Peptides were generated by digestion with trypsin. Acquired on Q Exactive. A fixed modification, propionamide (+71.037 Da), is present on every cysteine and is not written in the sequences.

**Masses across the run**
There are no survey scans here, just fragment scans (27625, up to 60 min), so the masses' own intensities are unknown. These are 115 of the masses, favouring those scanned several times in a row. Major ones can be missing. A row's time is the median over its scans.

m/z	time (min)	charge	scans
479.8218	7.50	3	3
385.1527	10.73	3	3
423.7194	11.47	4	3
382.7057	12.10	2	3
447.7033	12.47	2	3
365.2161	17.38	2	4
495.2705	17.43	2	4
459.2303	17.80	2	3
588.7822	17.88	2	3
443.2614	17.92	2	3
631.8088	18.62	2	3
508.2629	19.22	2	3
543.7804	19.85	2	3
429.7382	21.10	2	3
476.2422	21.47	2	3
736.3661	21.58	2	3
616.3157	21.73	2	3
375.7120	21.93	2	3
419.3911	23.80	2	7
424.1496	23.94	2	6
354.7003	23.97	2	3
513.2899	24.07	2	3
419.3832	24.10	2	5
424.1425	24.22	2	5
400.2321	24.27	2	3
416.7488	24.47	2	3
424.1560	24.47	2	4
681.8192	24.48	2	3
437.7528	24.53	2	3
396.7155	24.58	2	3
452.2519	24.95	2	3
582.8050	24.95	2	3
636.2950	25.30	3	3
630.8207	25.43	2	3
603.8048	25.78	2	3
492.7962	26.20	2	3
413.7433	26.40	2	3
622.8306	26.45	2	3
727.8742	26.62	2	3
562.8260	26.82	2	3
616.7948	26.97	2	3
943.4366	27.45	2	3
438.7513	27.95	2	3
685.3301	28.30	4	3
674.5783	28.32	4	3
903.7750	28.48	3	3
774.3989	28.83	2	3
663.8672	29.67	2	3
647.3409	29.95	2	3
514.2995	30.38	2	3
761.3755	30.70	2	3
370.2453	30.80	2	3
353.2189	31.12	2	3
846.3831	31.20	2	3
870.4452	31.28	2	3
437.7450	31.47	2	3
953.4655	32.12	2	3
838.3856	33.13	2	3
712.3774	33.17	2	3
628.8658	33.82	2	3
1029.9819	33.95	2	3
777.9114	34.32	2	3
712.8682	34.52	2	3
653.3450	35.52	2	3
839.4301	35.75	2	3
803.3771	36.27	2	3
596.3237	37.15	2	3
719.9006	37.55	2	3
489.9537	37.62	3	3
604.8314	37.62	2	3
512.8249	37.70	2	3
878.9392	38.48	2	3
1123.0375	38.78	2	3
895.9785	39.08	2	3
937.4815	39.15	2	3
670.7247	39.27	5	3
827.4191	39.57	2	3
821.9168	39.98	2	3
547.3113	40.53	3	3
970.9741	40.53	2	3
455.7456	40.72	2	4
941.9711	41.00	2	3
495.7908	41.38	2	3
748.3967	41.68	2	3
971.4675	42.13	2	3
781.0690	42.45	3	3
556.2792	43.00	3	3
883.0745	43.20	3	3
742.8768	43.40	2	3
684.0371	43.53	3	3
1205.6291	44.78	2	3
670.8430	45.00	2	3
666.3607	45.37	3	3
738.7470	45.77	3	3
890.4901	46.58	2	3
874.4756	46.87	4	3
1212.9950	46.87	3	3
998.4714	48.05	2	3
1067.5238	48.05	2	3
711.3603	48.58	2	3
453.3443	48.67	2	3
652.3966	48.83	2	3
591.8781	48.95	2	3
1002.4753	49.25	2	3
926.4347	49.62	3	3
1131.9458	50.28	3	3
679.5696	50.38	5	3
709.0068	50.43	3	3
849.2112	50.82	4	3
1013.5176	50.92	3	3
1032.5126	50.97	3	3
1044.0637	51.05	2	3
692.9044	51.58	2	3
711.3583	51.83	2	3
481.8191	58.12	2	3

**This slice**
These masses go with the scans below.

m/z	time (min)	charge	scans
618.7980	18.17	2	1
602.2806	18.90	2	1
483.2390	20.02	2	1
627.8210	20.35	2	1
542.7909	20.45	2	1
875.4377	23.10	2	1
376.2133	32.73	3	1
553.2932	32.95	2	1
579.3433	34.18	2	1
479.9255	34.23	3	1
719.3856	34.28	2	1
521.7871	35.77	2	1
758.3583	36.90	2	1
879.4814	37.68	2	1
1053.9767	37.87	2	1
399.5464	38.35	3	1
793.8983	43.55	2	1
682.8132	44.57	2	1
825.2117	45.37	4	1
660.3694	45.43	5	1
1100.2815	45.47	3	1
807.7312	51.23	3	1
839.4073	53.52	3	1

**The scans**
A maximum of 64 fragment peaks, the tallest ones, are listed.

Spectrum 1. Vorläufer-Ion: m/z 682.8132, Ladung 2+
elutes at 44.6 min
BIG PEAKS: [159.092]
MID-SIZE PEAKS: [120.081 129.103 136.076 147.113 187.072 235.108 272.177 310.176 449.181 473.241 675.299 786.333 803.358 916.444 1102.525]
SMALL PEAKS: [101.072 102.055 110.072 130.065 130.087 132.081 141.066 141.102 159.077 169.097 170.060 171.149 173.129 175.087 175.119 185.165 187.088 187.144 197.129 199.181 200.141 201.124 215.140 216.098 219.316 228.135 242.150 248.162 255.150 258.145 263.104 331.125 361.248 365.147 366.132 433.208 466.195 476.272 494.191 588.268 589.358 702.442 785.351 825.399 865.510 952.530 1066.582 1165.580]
Annotated peaks:
147.113	y(1)
310.176	y(2)
473.241	y(3)
588.268	y(4)
675.299	y(5)
803.358	y(6)
916.444	y(7)
1102.525	y(8)
263.104	b(2)
449.181	b(3)
129.103	y(1)-H2O
130.087	y(1)-NH3
785.351	y(6)-H2O
786.333	y(6)-NH3
235.108	a(2)
216.098	QS internal
242.150	LQ internal
331.125	QSD internal
366.132	SDY internal
494.191	QSDY internal
101.072	immonium Q
120.081	immonium F
136.076	immonium Y
159.092	immonium W
Proposed peptides:
1. DFWLQSDYYK (prob. 0.99)
Further peaks fit a co-eluting peptide: GELNSYLIDITK/2 at m/z 683.37, with b(2) 187.072, y(2) 248.162, y(3) 361.248, y(4) 476.272, y(5) 589.358, y(6) 702.442, y(7) 865.510, y(9) 1066.582

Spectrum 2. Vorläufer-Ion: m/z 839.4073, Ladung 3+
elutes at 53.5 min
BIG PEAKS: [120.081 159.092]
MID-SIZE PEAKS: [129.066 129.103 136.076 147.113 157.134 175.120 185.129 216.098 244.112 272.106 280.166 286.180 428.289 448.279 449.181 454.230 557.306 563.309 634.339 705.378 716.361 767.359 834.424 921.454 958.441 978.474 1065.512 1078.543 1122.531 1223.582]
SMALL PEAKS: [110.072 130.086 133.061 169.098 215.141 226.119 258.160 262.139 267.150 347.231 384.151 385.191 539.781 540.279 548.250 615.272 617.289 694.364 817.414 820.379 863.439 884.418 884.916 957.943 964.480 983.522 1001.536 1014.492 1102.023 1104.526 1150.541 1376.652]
Annotated peaks:
175.120	y(1)
557.306	y(5)
694.364	y(6)
1078.543	y(9)
539.781	y(9) 2+
449.181	b(3)
548.250	b(4)
540.279	y(5)-NH3
1104.526	b(19)-H2O 2+
110.072	immonium H
120.081	immonium F
159.092	immonium W
Proposed peptides:
1. FDWVVEEGFSQIPTWHPAVDR picked at isotope +1 (prob. 0.90)

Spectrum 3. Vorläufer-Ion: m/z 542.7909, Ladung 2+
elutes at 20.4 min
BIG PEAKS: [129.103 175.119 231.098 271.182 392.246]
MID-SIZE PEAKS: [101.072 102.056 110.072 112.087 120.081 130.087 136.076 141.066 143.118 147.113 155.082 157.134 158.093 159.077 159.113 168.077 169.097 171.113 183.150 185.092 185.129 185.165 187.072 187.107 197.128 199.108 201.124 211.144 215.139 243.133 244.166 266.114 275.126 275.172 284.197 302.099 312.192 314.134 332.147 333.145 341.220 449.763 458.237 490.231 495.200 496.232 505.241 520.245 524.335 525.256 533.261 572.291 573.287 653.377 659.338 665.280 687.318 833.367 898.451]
Annotated peaks: none
Proposed peptides: no peptide assigned

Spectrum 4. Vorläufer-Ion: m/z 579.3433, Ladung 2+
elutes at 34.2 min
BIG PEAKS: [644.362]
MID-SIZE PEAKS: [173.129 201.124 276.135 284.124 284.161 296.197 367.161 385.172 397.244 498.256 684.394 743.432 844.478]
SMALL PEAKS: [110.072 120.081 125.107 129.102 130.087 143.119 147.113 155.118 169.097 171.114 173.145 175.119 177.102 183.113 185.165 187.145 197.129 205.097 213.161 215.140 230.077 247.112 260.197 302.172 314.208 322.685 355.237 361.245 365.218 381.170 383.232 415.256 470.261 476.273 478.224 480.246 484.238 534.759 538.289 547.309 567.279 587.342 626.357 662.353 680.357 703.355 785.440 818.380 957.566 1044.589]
Annotated peaks:
147.113	y(1)
260.197	y(2)
361.245	y(3)
476.273	y(4)
547.309	y(5)
644.362	y(6)
322.685	y(6) 2+
743.432	y(7)
844.478	y(8)
957.566	y(9)
1044.589	y(10)
201.124	b(2)
314.208	b(3)
415.256	b(4)
129.102	y(1)-H2O
130.087	y(1)-NH3
626.357	y(6)-H2O
183.113	b(2)-H2O
296.197	b(3)-H2O
397.244	b(4)-H2O
173.129	a(2)
169.097	PA internal
187.145	IT-CO internal
197.129	VP internal
215.140	IT internal
284.124	PAD internal
284.161	SIT-H2O internal
302.172	SIT internal
385.172	PADT internal
498.256	PADTI internal
Proposed peptides:
1. LSITVPADTIK (prob. 0.99)
Further peaks fit a co-eluting peptide: GFAVTPPELTK/2 at m/z 580.32, with b(2) 205.097, b(3) 276.135, y(5) 587.342, y(6) 684.394, y(7) 785.440

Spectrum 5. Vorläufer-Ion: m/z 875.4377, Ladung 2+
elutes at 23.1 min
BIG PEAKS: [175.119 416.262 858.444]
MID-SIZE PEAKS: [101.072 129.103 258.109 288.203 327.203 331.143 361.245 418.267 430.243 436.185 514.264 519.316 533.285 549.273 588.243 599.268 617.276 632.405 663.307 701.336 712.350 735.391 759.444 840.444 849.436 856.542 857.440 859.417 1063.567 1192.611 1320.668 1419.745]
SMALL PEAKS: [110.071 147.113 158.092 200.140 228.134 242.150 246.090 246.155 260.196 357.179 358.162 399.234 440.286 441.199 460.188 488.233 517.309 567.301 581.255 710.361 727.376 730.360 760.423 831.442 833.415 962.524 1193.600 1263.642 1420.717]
Annotated peaks:
175.119	y(1)
246.155	y(2)
430.243	y(4)
567.301	y(5)
735.391	y(7)
849.436	y(8)
962.524	y(9)
1063.567	y(10)
1192.611	y(11)
1263.642	y(12)
1320.668	y(13)
1419.745	y(14)
331.143	b(3)
158.092	y(1)-NH3
228.134	VGA internal
258.109	GAE internal
357.179	VGAE internal
101.072	immonium Q
110.071	immonium H
Proposed peptides:
1. MAQVGAETLNPAHPSAR (prob. 0.99)

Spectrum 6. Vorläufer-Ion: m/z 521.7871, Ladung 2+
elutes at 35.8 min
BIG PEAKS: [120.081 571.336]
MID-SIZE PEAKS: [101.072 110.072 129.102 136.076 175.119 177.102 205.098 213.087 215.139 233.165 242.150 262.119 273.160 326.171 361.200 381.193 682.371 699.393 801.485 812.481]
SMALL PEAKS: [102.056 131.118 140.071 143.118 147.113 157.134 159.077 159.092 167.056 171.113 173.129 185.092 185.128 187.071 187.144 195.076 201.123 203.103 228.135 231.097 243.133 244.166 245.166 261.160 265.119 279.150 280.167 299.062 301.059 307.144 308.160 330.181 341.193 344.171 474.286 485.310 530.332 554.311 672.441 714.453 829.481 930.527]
Annotated peaks:
175.119	y(1)
361.200	y(2)
474.286	y(3)
571.336	y(4)
699.393	y(5)
812.481	y(6)
231.097	b(2)
682.371	b(6)
344.171	y(2)-NH3
554.311	y(4)-NH3
213.087	b(2)-H2O
326.171	b(3)-H2O
102.056	a(1)
203.103	a(2)
101.072	immonium Q
159.092	immonium W
Proposed peptides:
1. ETLQPLWR (prob. 0.99)

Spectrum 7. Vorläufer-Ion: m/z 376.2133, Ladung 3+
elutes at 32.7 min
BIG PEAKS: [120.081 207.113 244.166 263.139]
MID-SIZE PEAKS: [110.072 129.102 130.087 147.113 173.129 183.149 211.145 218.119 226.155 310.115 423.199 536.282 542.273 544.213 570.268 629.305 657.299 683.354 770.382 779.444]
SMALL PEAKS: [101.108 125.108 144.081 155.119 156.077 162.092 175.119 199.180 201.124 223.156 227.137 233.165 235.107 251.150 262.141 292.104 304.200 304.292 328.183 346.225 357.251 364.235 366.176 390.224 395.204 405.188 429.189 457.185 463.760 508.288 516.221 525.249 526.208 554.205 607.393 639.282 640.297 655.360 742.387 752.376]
Annotated peaks:
147.113	y(1)
244.166	y(2)
357.251	y(3)
607.393	y(5)
304.200	y(5) 2+
779.444	y(7)
390.224	y(7) 2+
463.760	y(8) 2+
201.124	b(2)
657.299	b(6)
770.382	b(7)
129.102	y(1)-H2O
130.087	y(1)-NH3
226.155	y(2)-H2O
227.137	y(2)-NH3
752.376	b(7)-H2O
173.129	a(2)
629.305	a(6)
742.387	a(7)
310.115	GDH internal
364.235	HLI internal
366.176	DHL internal
423.199	GDHL internal
457.185	FGDH internal
101.108	immonium K
110.072	immonium H
120.081	immonium F
Proposed peptides:
1. LSFGDHLIPK (prob. 0.99)

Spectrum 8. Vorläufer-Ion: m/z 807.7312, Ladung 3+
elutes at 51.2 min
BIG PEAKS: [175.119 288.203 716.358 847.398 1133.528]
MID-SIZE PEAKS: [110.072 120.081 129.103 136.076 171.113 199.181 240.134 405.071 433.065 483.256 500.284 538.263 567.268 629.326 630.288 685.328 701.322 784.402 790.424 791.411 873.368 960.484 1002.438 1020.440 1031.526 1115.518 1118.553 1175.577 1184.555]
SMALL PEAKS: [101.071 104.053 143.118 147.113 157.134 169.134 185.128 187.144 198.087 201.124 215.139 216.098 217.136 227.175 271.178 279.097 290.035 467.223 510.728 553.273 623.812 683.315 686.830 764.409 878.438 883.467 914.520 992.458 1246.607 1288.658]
Annotated peaks:
175.119	y(1)
288.203	y(2)
500.284	y(4)
629.326	y(5)
716.358	y(6)
847.398	y(7)
960.484	y(8)
1031.526	y(9)
1118.553	y(10)
1175.577	y(11)
1288.658	y(12)
467.223	b(4)
630.288	b(5)
701.322	b(6)
873.368	b(8)
1020.440	b(9)
510.728	b(9) 2+
1133.528	b(10)
567.268	b(10) 2+
1246.607	b(11)
623.812	b(11) 2+
271.178	y(2)-NH3
483.256	y(4)-NH3
683.315	b(6)-H2O
1002.438	b(9)-H2O
1115.518	b(10)-H2O
686.830	b(13)-H2O 2+
215.139	a(2)
143.118	IG-CO internal
157.134	AL-CO internal
171.113	IG internal
185.128	AL internal
198.087	GSA-H2O internal
199.181	LI-CO internal
201.124	LS internal
216.098	GSA internal
227.175	LI internal
104.053	immonium M
110.072	immonium H
120.081	immonium F
136.076	immonium Y
Proposed peptides:
1. ELSHYAN(+0.98)GFLIGSALMSEPDLR (prob. 0.95)

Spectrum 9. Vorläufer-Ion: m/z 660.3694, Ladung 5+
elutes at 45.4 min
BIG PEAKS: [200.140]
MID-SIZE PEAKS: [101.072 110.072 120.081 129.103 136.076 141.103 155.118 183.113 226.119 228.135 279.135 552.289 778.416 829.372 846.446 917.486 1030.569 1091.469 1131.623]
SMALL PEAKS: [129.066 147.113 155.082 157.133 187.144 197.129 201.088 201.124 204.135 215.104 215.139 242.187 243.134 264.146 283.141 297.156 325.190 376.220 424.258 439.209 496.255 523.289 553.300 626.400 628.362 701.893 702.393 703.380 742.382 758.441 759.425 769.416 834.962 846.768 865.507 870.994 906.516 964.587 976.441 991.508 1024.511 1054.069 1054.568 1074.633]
Annotated peaks:
147.113	y(1)
376.220	y(3)
523.289	y(4)
759.425	y(6)
846.446	y(7)
917.486	y(8)
1030.569	y(9)
1131.623	y(10)
778.416	y(15) 2+
834.962	y(16) 2+
1054.069	y(20) 2+
228.135	b(2)
129.103	y(1)-H2O
742.382	y(6)-NH3
769.416	y(15)-H2O 2+
1074.633	b(10)-H2O
200.140	a(2)
129.066	GA internal
155.082	PG internal
187.144	TL-CO internal
197.129	VP internal
201.088	EA internal
215.139	TL internal
226.119	PQ internal
242.187	LK internal
243.134	IE internal
297.156	PGAA internal
325.190	PQV internal
424.258	PQVV internal
439.209	PGHF internal
101.072	immonium Q
110.072	immonium H
120.081	immonium F
1054.568	y(20) 2+ isotope
Proposed peptides:
1. NIEALKPQVVVPGHFLPGAAQTLASVHFTQK (prob. 0.90)

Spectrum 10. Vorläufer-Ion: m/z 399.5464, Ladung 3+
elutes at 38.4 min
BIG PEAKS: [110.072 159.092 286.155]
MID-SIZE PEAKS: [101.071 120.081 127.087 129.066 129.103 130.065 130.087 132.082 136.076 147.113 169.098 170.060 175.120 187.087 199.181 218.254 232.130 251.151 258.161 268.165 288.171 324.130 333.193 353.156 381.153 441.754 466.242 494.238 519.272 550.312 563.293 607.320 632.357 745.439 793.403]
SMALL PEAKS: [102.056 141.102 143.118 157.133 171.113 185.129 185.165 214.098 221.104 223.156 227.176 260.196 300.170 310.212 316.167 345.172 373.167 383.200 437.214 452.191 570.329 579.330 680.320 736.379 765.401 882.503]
Annotated peaks:
147.113	y(1)
333.193	y(2)
519.272	y(3)
632.357	y(4)
745.439	y(5)
882.503	y(6)
441.754	y(6) 2+
563.293	y(9) 2+
129.066	b(2)
452.191	b(5)
129.103	y(1)-H2O
130.087	y(1)-NH3
316.167	y(2)-NH3
101.071	a(2)
324.130	GEH internal
381.153	GGEH internal
437.214	GEHL internal
550.312	HLLW internal
102.056	immonium E
110.072	immonium H
159.092	immonium W
Proposed peptides:
1. AGGEHLLWWK (prob. 0.99)

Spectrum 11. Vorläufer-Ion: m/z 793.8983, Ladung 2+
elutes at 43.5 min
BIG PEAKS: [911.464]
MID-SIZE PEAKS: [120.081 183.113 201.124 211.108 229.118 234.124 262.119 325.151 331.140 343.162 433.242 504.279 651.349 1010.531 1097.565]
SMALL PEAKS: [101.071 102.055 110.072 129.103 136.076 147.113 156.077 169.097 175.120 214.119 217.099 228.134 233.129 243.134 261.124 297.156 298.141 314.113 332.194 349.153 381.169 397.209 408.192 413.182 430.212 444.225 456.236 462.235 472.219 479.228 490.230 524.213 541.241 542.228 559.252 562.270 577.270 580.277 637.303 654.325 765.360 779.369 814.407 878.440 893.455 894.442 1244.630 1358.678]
Annotated peaks:
147.113	y(1)
332.194	y(3)
433.242	y(4)
504.279	y(5)
651.349	y(6)
814.407	y(7)
911.464	y(8)
456.236	y(8) 2+
1010.531	y(9)
1097.565	y(10)
1244.630	y(11)
1358.678	y(12)
229.118	b(2)
343.162	b(3)
490.230	b(4)
129.103	y(1)-H2O
893.455	y(8)-H2O
894.442	y(8)-NH3
211.108	b(2)-H2O
325.151	b(3)-H2O
472.219	b(4)-H2O
559.252	b(5)-H2O
102.055	a(1)
201.124	a(2)
462.235	a(4)
214.119	VN internal
233.129	PY-CO internal
234.124	NF-CO internal
261.124	PY internal
262.119	NF internal
331.140	NFS-H2O internal
349.153	NFS internal
408.192	PYF internal
479.228	PYFA internal
580.277	PYFAT internal
637.303	PYFATG internal
101.071	immonium Q
120.081	immonium F
136.076	immonium Y
Proposed peptides:
1. EVNFSVPYFATGQK (prob. 0.99)

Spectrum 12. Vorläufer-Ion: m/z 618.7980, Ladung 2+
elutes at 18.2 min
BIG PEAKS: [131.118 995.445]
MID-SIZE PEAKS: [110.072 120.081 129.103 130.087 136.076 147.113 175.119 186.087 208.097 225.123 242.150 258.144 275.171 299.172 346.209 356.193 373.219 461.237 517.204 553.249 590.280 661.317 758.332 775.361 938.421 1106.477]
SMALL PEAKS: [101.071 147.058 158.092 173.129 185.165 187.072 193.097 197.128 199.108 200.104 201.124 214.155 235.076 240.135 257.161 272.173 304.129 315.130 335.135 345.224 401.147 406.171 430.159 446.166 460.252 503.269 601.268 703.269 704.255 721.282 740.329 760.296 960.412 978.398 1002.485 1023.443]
Annotated peaks:
147.113	y(1)
275.171	y(2)
346.209	y(3)
461.237	y(4)
590.280	y(5)
661.317	y(6)
775.361	y(7)
938.421	y(8)
995.445	y(9)
242.150	b(2)
299.172	b(3)
129.103	y(1)-H2O
130.087	y(1)-NH3
257.161	y(2)-H2O
258.144	y(2)-NH3
1106.477	y(10)-NH3
553.249	y(10)-H2O 2+
225.123	b(2)-NH3
214.155	a(2)
158.092	QG-CO internal
186.087	QG internal
187.072	DA internal
200.104	AQ internal
315.130	NAE internal
335.135	GYN internal
406.171	GYNA internal
430.159	NAED internal
101.071	immonium Q
136.076	immonium Y
Proposed peptides:
1. LQGYNAEDAQK (prob. 0.99)

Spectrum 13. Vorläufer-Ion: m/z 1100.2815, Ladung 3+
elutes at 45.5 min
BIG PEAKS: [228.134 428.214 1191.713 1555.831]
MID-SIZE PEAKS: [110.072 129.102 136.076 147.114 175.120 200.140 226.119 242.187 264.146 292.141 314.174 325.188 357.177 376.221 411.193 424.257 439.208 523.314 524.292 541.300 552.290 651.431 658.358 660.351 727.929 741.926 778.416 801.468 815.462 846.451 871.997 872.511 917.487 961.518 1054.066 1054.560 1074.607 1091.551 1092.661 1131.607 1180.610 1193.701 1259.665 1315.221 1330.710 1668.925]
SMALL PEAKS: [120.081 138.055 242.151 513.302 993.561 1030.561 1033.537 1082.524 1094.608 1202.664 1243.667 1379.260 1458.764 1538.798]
Annotated peaks:
147.114	y(1)
376.221	y(3)
660.351	y(5)
846.451	y(7)
917.487	y(8)
1030.561	y(9)
1131.607	y(10)
1259.665	y(11)
1330.710	y(12)
1458.764	y(14)
1555.831	y(15)
778.416	y(15) 2+
1668.925	y(16)
1054.066	y(20) 2+
1202.664	y(23) 2+
1315.221	y(25) 2+
1379.260	y(26) 2+
228.134	b(2)
357.177	b(3)
428.214	b(4)
541.300	b(5)
993.561	b(9)
1092.661	b(10)
1191.713	b(11)
741.926	b(14) 2+
815.462	b(15) 2+
871.997	b(16) 2+
129.102	y(1)-H2O
1538.798	y(15)-NH3
1094.608	y(21)-H2O 2+
411.193	b(4)-NH3
200.140	a(2)
513.302	a(5)
226.119	PQ internal
242.187	LK internal
292.141	PGH internal
314.174	IEA internal
325.188	PQV internal
424.257	PQVV internal
439.208	PGHF internal
110.072	immonium H
120.081	immonium F
1054.560	y(20) 2+ isotope
Proposed peptides:
1. NIEALKPQVVVPGHFLPGAAQTLASVHFTQK picked at isotope +1 (prob. 0.99)

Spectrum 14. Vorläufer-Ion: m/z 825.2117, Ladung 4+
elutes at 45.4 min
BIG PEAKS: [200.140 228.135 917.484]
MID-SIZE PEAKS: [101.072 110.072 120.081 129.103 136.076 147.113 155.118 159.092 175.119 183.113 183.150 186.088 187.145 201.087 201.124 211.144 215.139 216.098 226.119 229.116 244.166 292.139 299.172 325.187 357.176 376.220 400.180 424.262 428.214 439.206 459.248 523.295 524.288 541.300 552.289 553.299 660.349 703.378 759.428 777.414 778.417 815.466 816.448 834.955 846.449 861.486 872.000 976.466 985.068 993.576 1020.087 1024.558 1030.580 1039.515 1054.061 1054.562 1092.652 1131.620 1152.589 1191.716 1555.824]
The same neutral mass as scan 9, at another charge and at about the same time. Shared peaks include scan 9's y(6), y(7), y(8), y(9), y(10), y(15) 2+, y(16) 2+ and y(20) 2+.
Annotated peaks:
147.113	y(1)
376.220	y(3)
523.295	y(4)
660.349	y(5)
759.428	y(6)
846.449	y(7)
917.484	y(8)
459.248	y(8) 2+
1030.580	y(9)
1131.620	y(10)
1555.824	y(15)
778.417	y(15) 2+
834.955	y(16) 2+
1054.061	y(20) 2+
228.135	b(2)
357.176	b(3)
428.214	b(4)
541.300	b(5)
993.576	b(9)
1092.652	b(10)
1191.716	b(11)
815.466	b(15) 2+
872.000	b(16) 2+
1020.087	b(20) 2+
129.103	y(1)-H2O
200.140	a(2)
183.150	LP-CO internal
187.145	TL-CO internal
201.087	EA internal
211.144	LP internal
215.139	TL internal
226.119	PQ internal
292.139	PGH internal
325.187	PQV internal
101.072	immonium Q
110.072	immonium H
120.081	immonium F
1054.562	y(20) 2+ isotope
Proposed peptides:
1. NIEALKPQVVVPGHFLPGAAQTLASVHFTQK (prob. 0.99)

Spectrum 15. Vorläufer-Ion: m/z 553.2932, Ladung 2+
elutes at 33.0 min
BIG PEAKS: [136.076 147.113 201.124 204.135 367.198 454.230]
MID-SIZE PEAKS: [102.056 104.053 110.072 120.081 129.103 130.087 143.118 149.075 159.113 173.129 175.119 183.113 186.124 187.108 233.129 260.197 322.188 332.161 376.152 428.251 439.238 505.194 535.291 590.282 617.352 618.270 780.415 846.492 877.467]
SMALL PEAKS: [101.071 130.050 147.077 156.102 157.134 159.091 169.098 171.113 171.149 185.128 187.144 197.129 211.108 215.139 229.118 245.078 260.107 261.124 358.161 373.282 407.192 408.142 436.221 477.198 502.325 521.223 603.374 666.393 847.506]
Annotated peaks:
147.113	y(1)
260.197	y(2)
373.282	y(3)
502.325	y(4)
617.352	y(5)
780.415	y(6)
877.467	y(7)
439.238	y(7) 2+
229.118	b(2)
129.103	y(1)-H2O
130.087	y(1)-NH3
211.108	b(2)-H2O
102.056	a(1)
201.124	a(2)
358.161	DEI internal
376.152	PYD internal
408.142	YDE internal
505.194	PYDE internal
521.223	YDEI internal
136.076	immonium Y
Proposed peptides:
1. EVPYDEIIK (prob. 0.99)

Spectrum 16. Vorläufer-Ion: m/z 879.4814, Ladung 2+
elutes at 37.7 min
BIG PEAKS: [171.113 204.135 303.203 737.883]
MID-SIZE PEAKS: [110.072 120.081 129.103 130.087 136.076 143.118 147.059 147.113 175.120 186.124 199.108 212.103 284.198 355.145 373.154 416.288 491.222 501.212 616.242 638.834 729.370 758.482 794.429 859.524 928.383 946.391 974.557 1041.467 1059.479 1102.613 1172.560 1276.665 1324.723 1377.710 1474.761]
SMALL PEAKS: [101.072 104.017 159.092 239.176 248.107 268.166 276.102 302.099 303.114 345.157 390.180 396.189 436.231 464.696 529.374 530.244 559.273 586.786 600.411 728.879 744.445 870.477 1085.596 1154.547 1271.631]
Annotated peaks:
147.113	y(1)
204.135	y(2)
303.203	y(3)
416.288	y(4)
529.374	y(5)
600.411	y(6)
758.482	y(8)
859.524	y(9)
974.557	y(10)
1102.613	y(11)
1276.665	y(12)
638.834	y(12) 2+
1377.710	y(13)
1474.761	y(14)
737.883	y(14) 2+
794.429	y(15) 2+
171.113	b(2)
284.198	b(3)
129.103	y(1)-H2O
130.087	y(1)-NH3
186.124	y(2)-H2O
1085.596	y(11)-NH3
728.879	y(14)-H2O 2+
729.370	y(14)-NH3 2+
143.118	a(2)
870.477	parent-H2O 2+
199.108	PT internal
248.107	TC-CO internal
276.102	TC internal
303.114	CQ internal
355.145	PTC-H2O internal
373.154	PTC internal
501.212	PTCQ internal
616.242	PTCQD internal
101.072	immonium Q
Proposed peptides:
1. GILPTCQDTGTAIIVGK (prob. 0.99)

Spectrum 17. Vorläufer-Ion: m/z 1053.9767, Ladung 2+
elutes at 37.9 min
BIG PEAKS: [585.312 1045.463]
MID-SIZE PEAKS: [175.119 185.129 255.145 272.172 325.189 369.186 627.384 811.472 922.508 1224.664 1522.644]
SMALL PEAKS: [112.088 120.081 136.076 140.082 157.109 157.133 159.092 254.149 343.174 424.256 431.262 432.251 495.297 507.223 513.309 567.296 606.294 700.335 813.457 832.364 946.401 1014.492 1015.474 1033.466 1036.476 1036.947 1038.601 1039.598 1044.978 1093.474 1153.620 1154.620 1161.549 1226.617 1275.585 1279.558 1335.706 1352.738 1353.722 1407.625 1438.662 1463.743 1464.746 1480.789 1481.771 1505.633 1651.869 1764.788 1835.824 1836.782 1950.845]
Annotated peaks:
175.119	y(1)
272.172	y(2)
585.312	y(5)
700.335	y(6)
1014.492	y(8)
1161.549	y(9)
1275.585	y(10)
1438.662	y(11)
1764.788	y(13)
1950.845	y(15)
343.174	b(3)
832.364	b(6)
946.401	b(7)
1093.474	b(8)
1279.558	b(9)
1407.625	b(10)
1522.644	b(11)
157.109	y(1)-H2O
255.145	y(2)-NH3
369.186	y(3)-NH3
1505.633	b(11)-NH3
1044.978	parent-H2O 2+
1045.463	parent-NH3 2+
112.088	immonium R-NH3
120.081	immonium F
136.076	immonium Y
159.092	immonium W
Proposed peptides:
1. RGEYYYNFWQDQANPR (prob. 0.99)

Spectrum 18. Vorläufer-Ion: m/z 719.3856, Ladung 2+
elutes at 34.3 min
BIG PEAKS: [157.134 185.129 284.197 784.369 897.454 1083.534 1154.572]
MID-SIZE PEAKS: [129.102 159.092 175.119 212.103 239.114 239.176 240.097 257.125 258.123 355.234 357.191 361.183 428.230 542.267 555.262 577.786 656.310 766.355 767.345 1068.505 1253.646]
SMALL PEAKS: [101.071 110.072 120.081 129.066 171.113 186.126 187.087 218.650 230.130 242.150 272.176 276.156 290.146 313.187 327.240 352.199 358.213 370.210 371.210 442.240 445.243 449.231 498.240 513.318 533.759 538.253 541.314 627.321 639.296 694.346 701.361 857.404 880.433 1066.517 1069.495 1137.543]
Annotated peaks:
175.119	y(1)
290.146	y(2)
361.183	y(3)
498.240	y(4)
555.262	y(5)
656.310	y(6)
784.369	y(7)
897.454	y(8)
449.231	y(8) 2+
1083.534	y(9)
542.267	y(9) 2+
1154.572	y(10)
577.786	y(10) 2+
1253.646	y(11)
627.321	y(11) 2+
185.129	b(2)
284.197	b(3)
355.234	b(4)
541.314	b(5)
766.355	y(7)-H2O
767.345	y(7)-NH3
880.433	y(8)-NH3
1066.517	y(9)-NH3
533.759	y(9)-NH3 2+
1137.543	y(10)-NH3
157.134	a(2)
327.240	a(4)
513.318	a(5)
171.113	VA internal
230.130	AW-CO internal
242.150	LQ internal
258.123	AW internal
357.191	VAW internal
371.210	AWL internal
428.230	WLQ internal
101.071	immonium Q
110.072	immonium H
159.092	immonium W
Proposed peptides:
1. AIVAWLQTGHADR (prob. 0.99)

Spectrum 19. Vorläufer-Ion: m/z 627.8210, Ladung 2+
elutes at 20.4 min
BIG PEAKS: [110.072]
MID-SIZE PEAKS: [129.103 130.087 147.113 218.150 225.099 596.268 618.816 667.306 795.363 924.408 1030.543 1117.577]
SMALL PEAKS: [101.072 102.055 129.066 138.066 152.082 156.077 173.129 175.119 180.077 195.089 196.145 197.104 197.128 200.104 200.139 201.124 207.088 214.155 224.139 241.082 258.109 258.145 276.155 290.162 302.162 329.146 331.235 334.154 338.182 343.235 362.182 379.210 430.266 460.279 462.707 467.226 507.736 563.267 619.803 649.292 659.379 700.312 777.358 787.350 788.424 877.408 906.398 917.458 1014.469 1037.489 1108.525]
Annotated peaks:
147.113	y(1)
218.150	y(2)
331.235	y(3)
460.279	y(4)
659.379	y(6)
788.424	y(7)
917.458	y(8)
1030.543	y(9)
1117.577	y(10)
225.099	b(2)
338.182	b(3)
467.226	b(4)
596.268	b(5)
667.306	b(6)
334.154	b(6) 2+
795.363	b(7)
924.408	b(8)
462.707	b(8) 2+
1037.489	b(9)
1108.525	b(10)
129.103	y(1)-H2O
130.087	y(1)-NH3
200.139	y(2)-H2O
201.124	y(2)-NH3
207.088	b(2)-H2O
649.292	b(6)-H2O
777.358	b(7)-H2O
906.398	b(8)-H2O
197.104	a(2)
618.816	parent-H2O 2+
200.104	AQ internal
258.109	QE internal
329.146	EAQ internal
101.072	immonium Q
102.055	immonium E
110.072	immonium H
Proposed peptides:
1. HSLEEAQEIAK (prob. 0.99)

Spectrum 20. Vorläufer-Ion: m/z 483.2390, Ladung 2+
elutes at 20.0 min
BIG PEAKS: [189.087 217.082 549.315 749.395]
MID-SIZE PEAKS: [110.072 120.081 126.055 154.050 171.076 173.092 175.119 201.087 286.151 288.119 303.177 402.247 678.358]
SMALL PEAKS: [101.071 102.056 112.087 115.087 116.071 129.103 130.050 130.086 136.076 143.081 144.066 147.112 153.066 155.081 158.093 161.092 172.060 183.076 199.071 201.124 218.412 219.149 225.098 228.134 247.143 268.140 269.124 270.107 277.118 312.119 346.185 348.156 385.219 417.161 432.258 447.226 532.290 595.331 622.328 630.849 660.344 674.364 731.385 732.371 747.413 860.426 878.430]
Annotated peaks:
175.119	y(1)
303.177	y(2)
402.247	y(3)
549.315	y(4)
678.358	y(5)
749.395	y(6)
878.430	y(7)
217.082	b(2)
288.119	b(3)
417.161	b(4)
158.093	y(1)-NH3
286.151	y(2)-NH3
385.219	y(3)-NH3
532.290	y(4)-NH3
660.344	y(5)-H2O
731.385	y(6)-H2O
732.371	y(6)-NH3
860.426	y(7)-H2O
199.071	b(2)-H2O
270.107	b(3)-H2O
189.087	a(2)
173.092	EA-CO internal
183.076	EA-H2O internal
201.087	EA internal
219.149	FV-CO internal
228.134	VQ internal
247.143	FV internal
277.118	EF internal
348.156	AEF internal
447.226	AEFV internal
101.071	immonium Q
102.056	immonium E
112.087	immonium R-NH3
120.081	immonium F
Proposed peptides:
1. SEAEFVQR (prob. 0.99)

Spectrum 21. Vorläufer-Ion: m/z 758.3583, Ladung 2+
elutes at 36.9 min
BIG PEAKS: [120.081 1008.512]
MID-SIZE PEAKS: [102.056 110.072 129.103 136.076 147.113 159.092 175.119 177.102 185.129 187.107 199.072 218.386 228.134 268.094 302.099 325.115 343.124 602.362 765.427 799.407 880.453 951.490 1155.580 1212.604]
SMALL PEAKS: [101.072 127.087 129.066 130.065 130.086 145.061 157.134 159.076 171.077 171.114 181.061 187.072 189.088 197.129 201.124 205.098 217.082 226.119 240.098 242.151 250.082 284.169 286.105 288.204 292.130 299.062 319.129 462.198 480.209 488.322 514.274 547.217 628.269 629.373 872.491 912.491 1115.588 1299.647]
Annotated peaks:
175.119	y(1)
288.204	y(2)
488.322	y(4)
602.362	y(5)
765.427	y(6)
880.453	y(7)
951.490	y(8)
1008.512	y(9)
1155.580	y(10)
1212.604	y(11)
1299.647	y(12)
217.082	b(2)
199.072	b(2)-H2O
286.105	b(3)-H2O
343.124	b(4)-H2O
547.217	b(6)-H2O
102.056	a(1)
189.088	a(2)
101.072	GA-CO internal
129.066	GA internal
145.061	SG internal
159.076	AD-CO internal
177.102	GF-CO internal
187.072	AD internal
201.124	SL internal
205.098	GF internal
292.130	SGF internal
120.081	immonium F
136.076	immonium Y
Proposed peptides:
1. ESSGFGADYNSLIR (prob. 0.99)

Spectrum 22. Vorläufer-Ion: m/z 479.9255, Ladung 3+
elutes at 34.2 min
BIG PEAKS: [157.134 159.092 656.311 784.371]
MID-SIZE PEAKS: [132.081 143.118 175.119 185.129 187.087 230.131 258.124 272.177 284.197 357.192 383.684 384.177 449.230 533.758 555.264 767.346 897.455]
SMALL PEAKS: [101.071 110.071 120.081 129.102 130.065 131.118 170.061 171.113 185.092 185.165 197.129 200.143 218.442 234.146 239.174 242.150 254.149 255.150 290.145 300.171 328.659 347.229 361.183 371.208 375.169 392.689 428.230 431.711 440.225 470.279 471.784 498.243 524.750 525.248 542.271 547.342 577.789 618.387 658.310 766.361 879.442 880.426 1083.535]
The same neutral mass as scan 18, at another charge and at about the same time. The peaks in common include that scan's y(5), y(6), y(7), y(8), y(8) 2+, y(9), y(9) 2+ and y(10) 2+.
Annotated peaks:
175.119	y(1)
290.145	y(2)
361.183	y(3)
498.243	y(4)
555.264	y(5)
656.311	y(6)
328.659	y(6) 2+
784.371	y(7)
392.689	y(7) 2+
897.455	y(8)
449.230	y(8) 2+
1083.535	y(9)
542.271	y(9) 2+
577.789	y(10) 2+
185.129	b(2)
284.197	b(3)
766.361	y(7)-H2O
767.346	y(7)-NH3
383.684	y(7)-H2O 2+
384.177	y(7)-NH3 2+
879.442	y(8)-H2O
880.426	y(8)-NH3
440.225	y(8)-H2O 2+
533.758	y(9)-NH3 2+
157.134	a(2)
143.118	VA-CO internal
171.113	VA internal
230.131	AW-CO internal
242.150	LQ internal
258.124	AW internal
272.177	WL-CO internal
300.171	WL internal
357.192	VAW internal
371.208	AWL internal
428.230	WLQ internal
470.279	IVAW internal
101.071	immonium Q
110.071	immonium H
159.092	immonium W
Proposed peptides:
1. AIVAWLQTGHADR (prob. 0.99)

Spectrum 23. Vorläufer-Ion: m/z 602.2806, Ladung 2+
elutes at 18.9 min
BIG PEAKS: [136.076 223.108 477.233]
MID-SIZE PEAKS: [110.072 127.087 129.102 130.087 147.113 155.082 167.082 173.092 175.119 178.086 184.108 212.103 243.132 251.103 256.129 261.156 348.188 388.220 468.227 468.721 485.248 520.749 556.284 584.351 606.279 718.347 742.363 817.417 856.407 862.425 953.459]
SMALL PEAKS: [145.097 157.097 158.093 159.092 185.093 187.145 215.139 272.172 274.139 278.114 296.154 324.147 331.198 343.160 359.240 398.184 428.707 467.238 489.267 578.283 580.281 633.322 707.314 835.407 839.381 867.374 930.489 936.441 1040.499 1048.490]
Annotated peaks:
147.113	y(1)
261.156	y(2)
348.188	y(3)
485.248	y(4)
556.284	y(5)
742.363	y(6)
856.407	y(7)
428.707	y(7) 2+
953.459	y(8)
477.233	y(8) 2+
1040.499	y(9)
520.749	y(9) 2+
251.103	b(2)
129.102	y(1)-H2O
130.087	y(1)-NH3
467.238	y(4)-H2O
839.381	y(7)-NH3
936.441	y(8)-NH3
468.721	y(8)-NH3 2+
223.108	a(2)
157.097	SP-CO internal
167.082	SP-H2O internal
185.093	SP internal
398.184	PNW internal
606.279	PNWAH internal
110.072	immonium H
136.076	immonium Y
159.092	immonium W
Proposed peptides:
1. YSPNWAHSNK (prob. 0.99)
Further peaks fit a co-eluting peptide: GPGETQLETDR/2 at m/z 601.79, with b(2) 155.082, y(1) 175.119, b(3) 212.103, y(5) 633.322, y(7) 862.425, y(9) 1048.490

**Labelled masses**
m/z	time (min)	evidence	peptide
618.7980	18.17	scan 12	LQGYNAEDAQK
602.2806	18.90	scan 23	YSPNWAHSNK
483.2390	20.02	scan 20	SEAEFVQR
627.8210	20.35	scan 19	HSLEEAQEIAK
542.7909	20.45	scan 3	unknown
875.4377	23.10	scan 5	MAQVGAETLNPAHPSAR
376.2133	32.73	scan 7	LSFGDHLIPK
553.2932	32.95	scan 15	EVPYDEIIK
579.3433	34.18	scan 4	LSITVPADTIK
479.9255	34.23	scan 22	AIVAWLQTGHADR
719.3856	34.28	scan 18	AIVAWLQTGHADR
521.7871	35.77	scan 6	ETLQPLWR
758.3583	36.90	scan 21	ESSGFGADYNSLIR
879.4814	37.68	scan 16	GILPTCQDTGTAIIVGK
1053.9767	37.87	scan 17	RGEYYYNFWQDQANPR
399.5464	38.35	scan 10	AGGEHLLWWK
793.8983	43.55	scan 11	EVNFSVPYFATGQK
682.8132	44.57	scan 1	DFWLQSDYYK
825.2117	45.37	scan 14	NIEALKPQVVVPGHFLPGAAQTLASVHFTQK
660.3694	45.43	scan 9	NIEALKPQVVVPGHFLPGAAQTLASVHFTQK
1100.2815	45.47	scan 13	NIEALKPQVVVPGHFLPGAAQTLASVHFTQK picked at isotope +1
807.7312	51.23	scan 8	ELSHYAN(+0.98)GFLIGSALMSEPDLR
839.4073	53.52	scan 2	FDWVVEEGFSQIPTWHPAVDR picked at isotope +1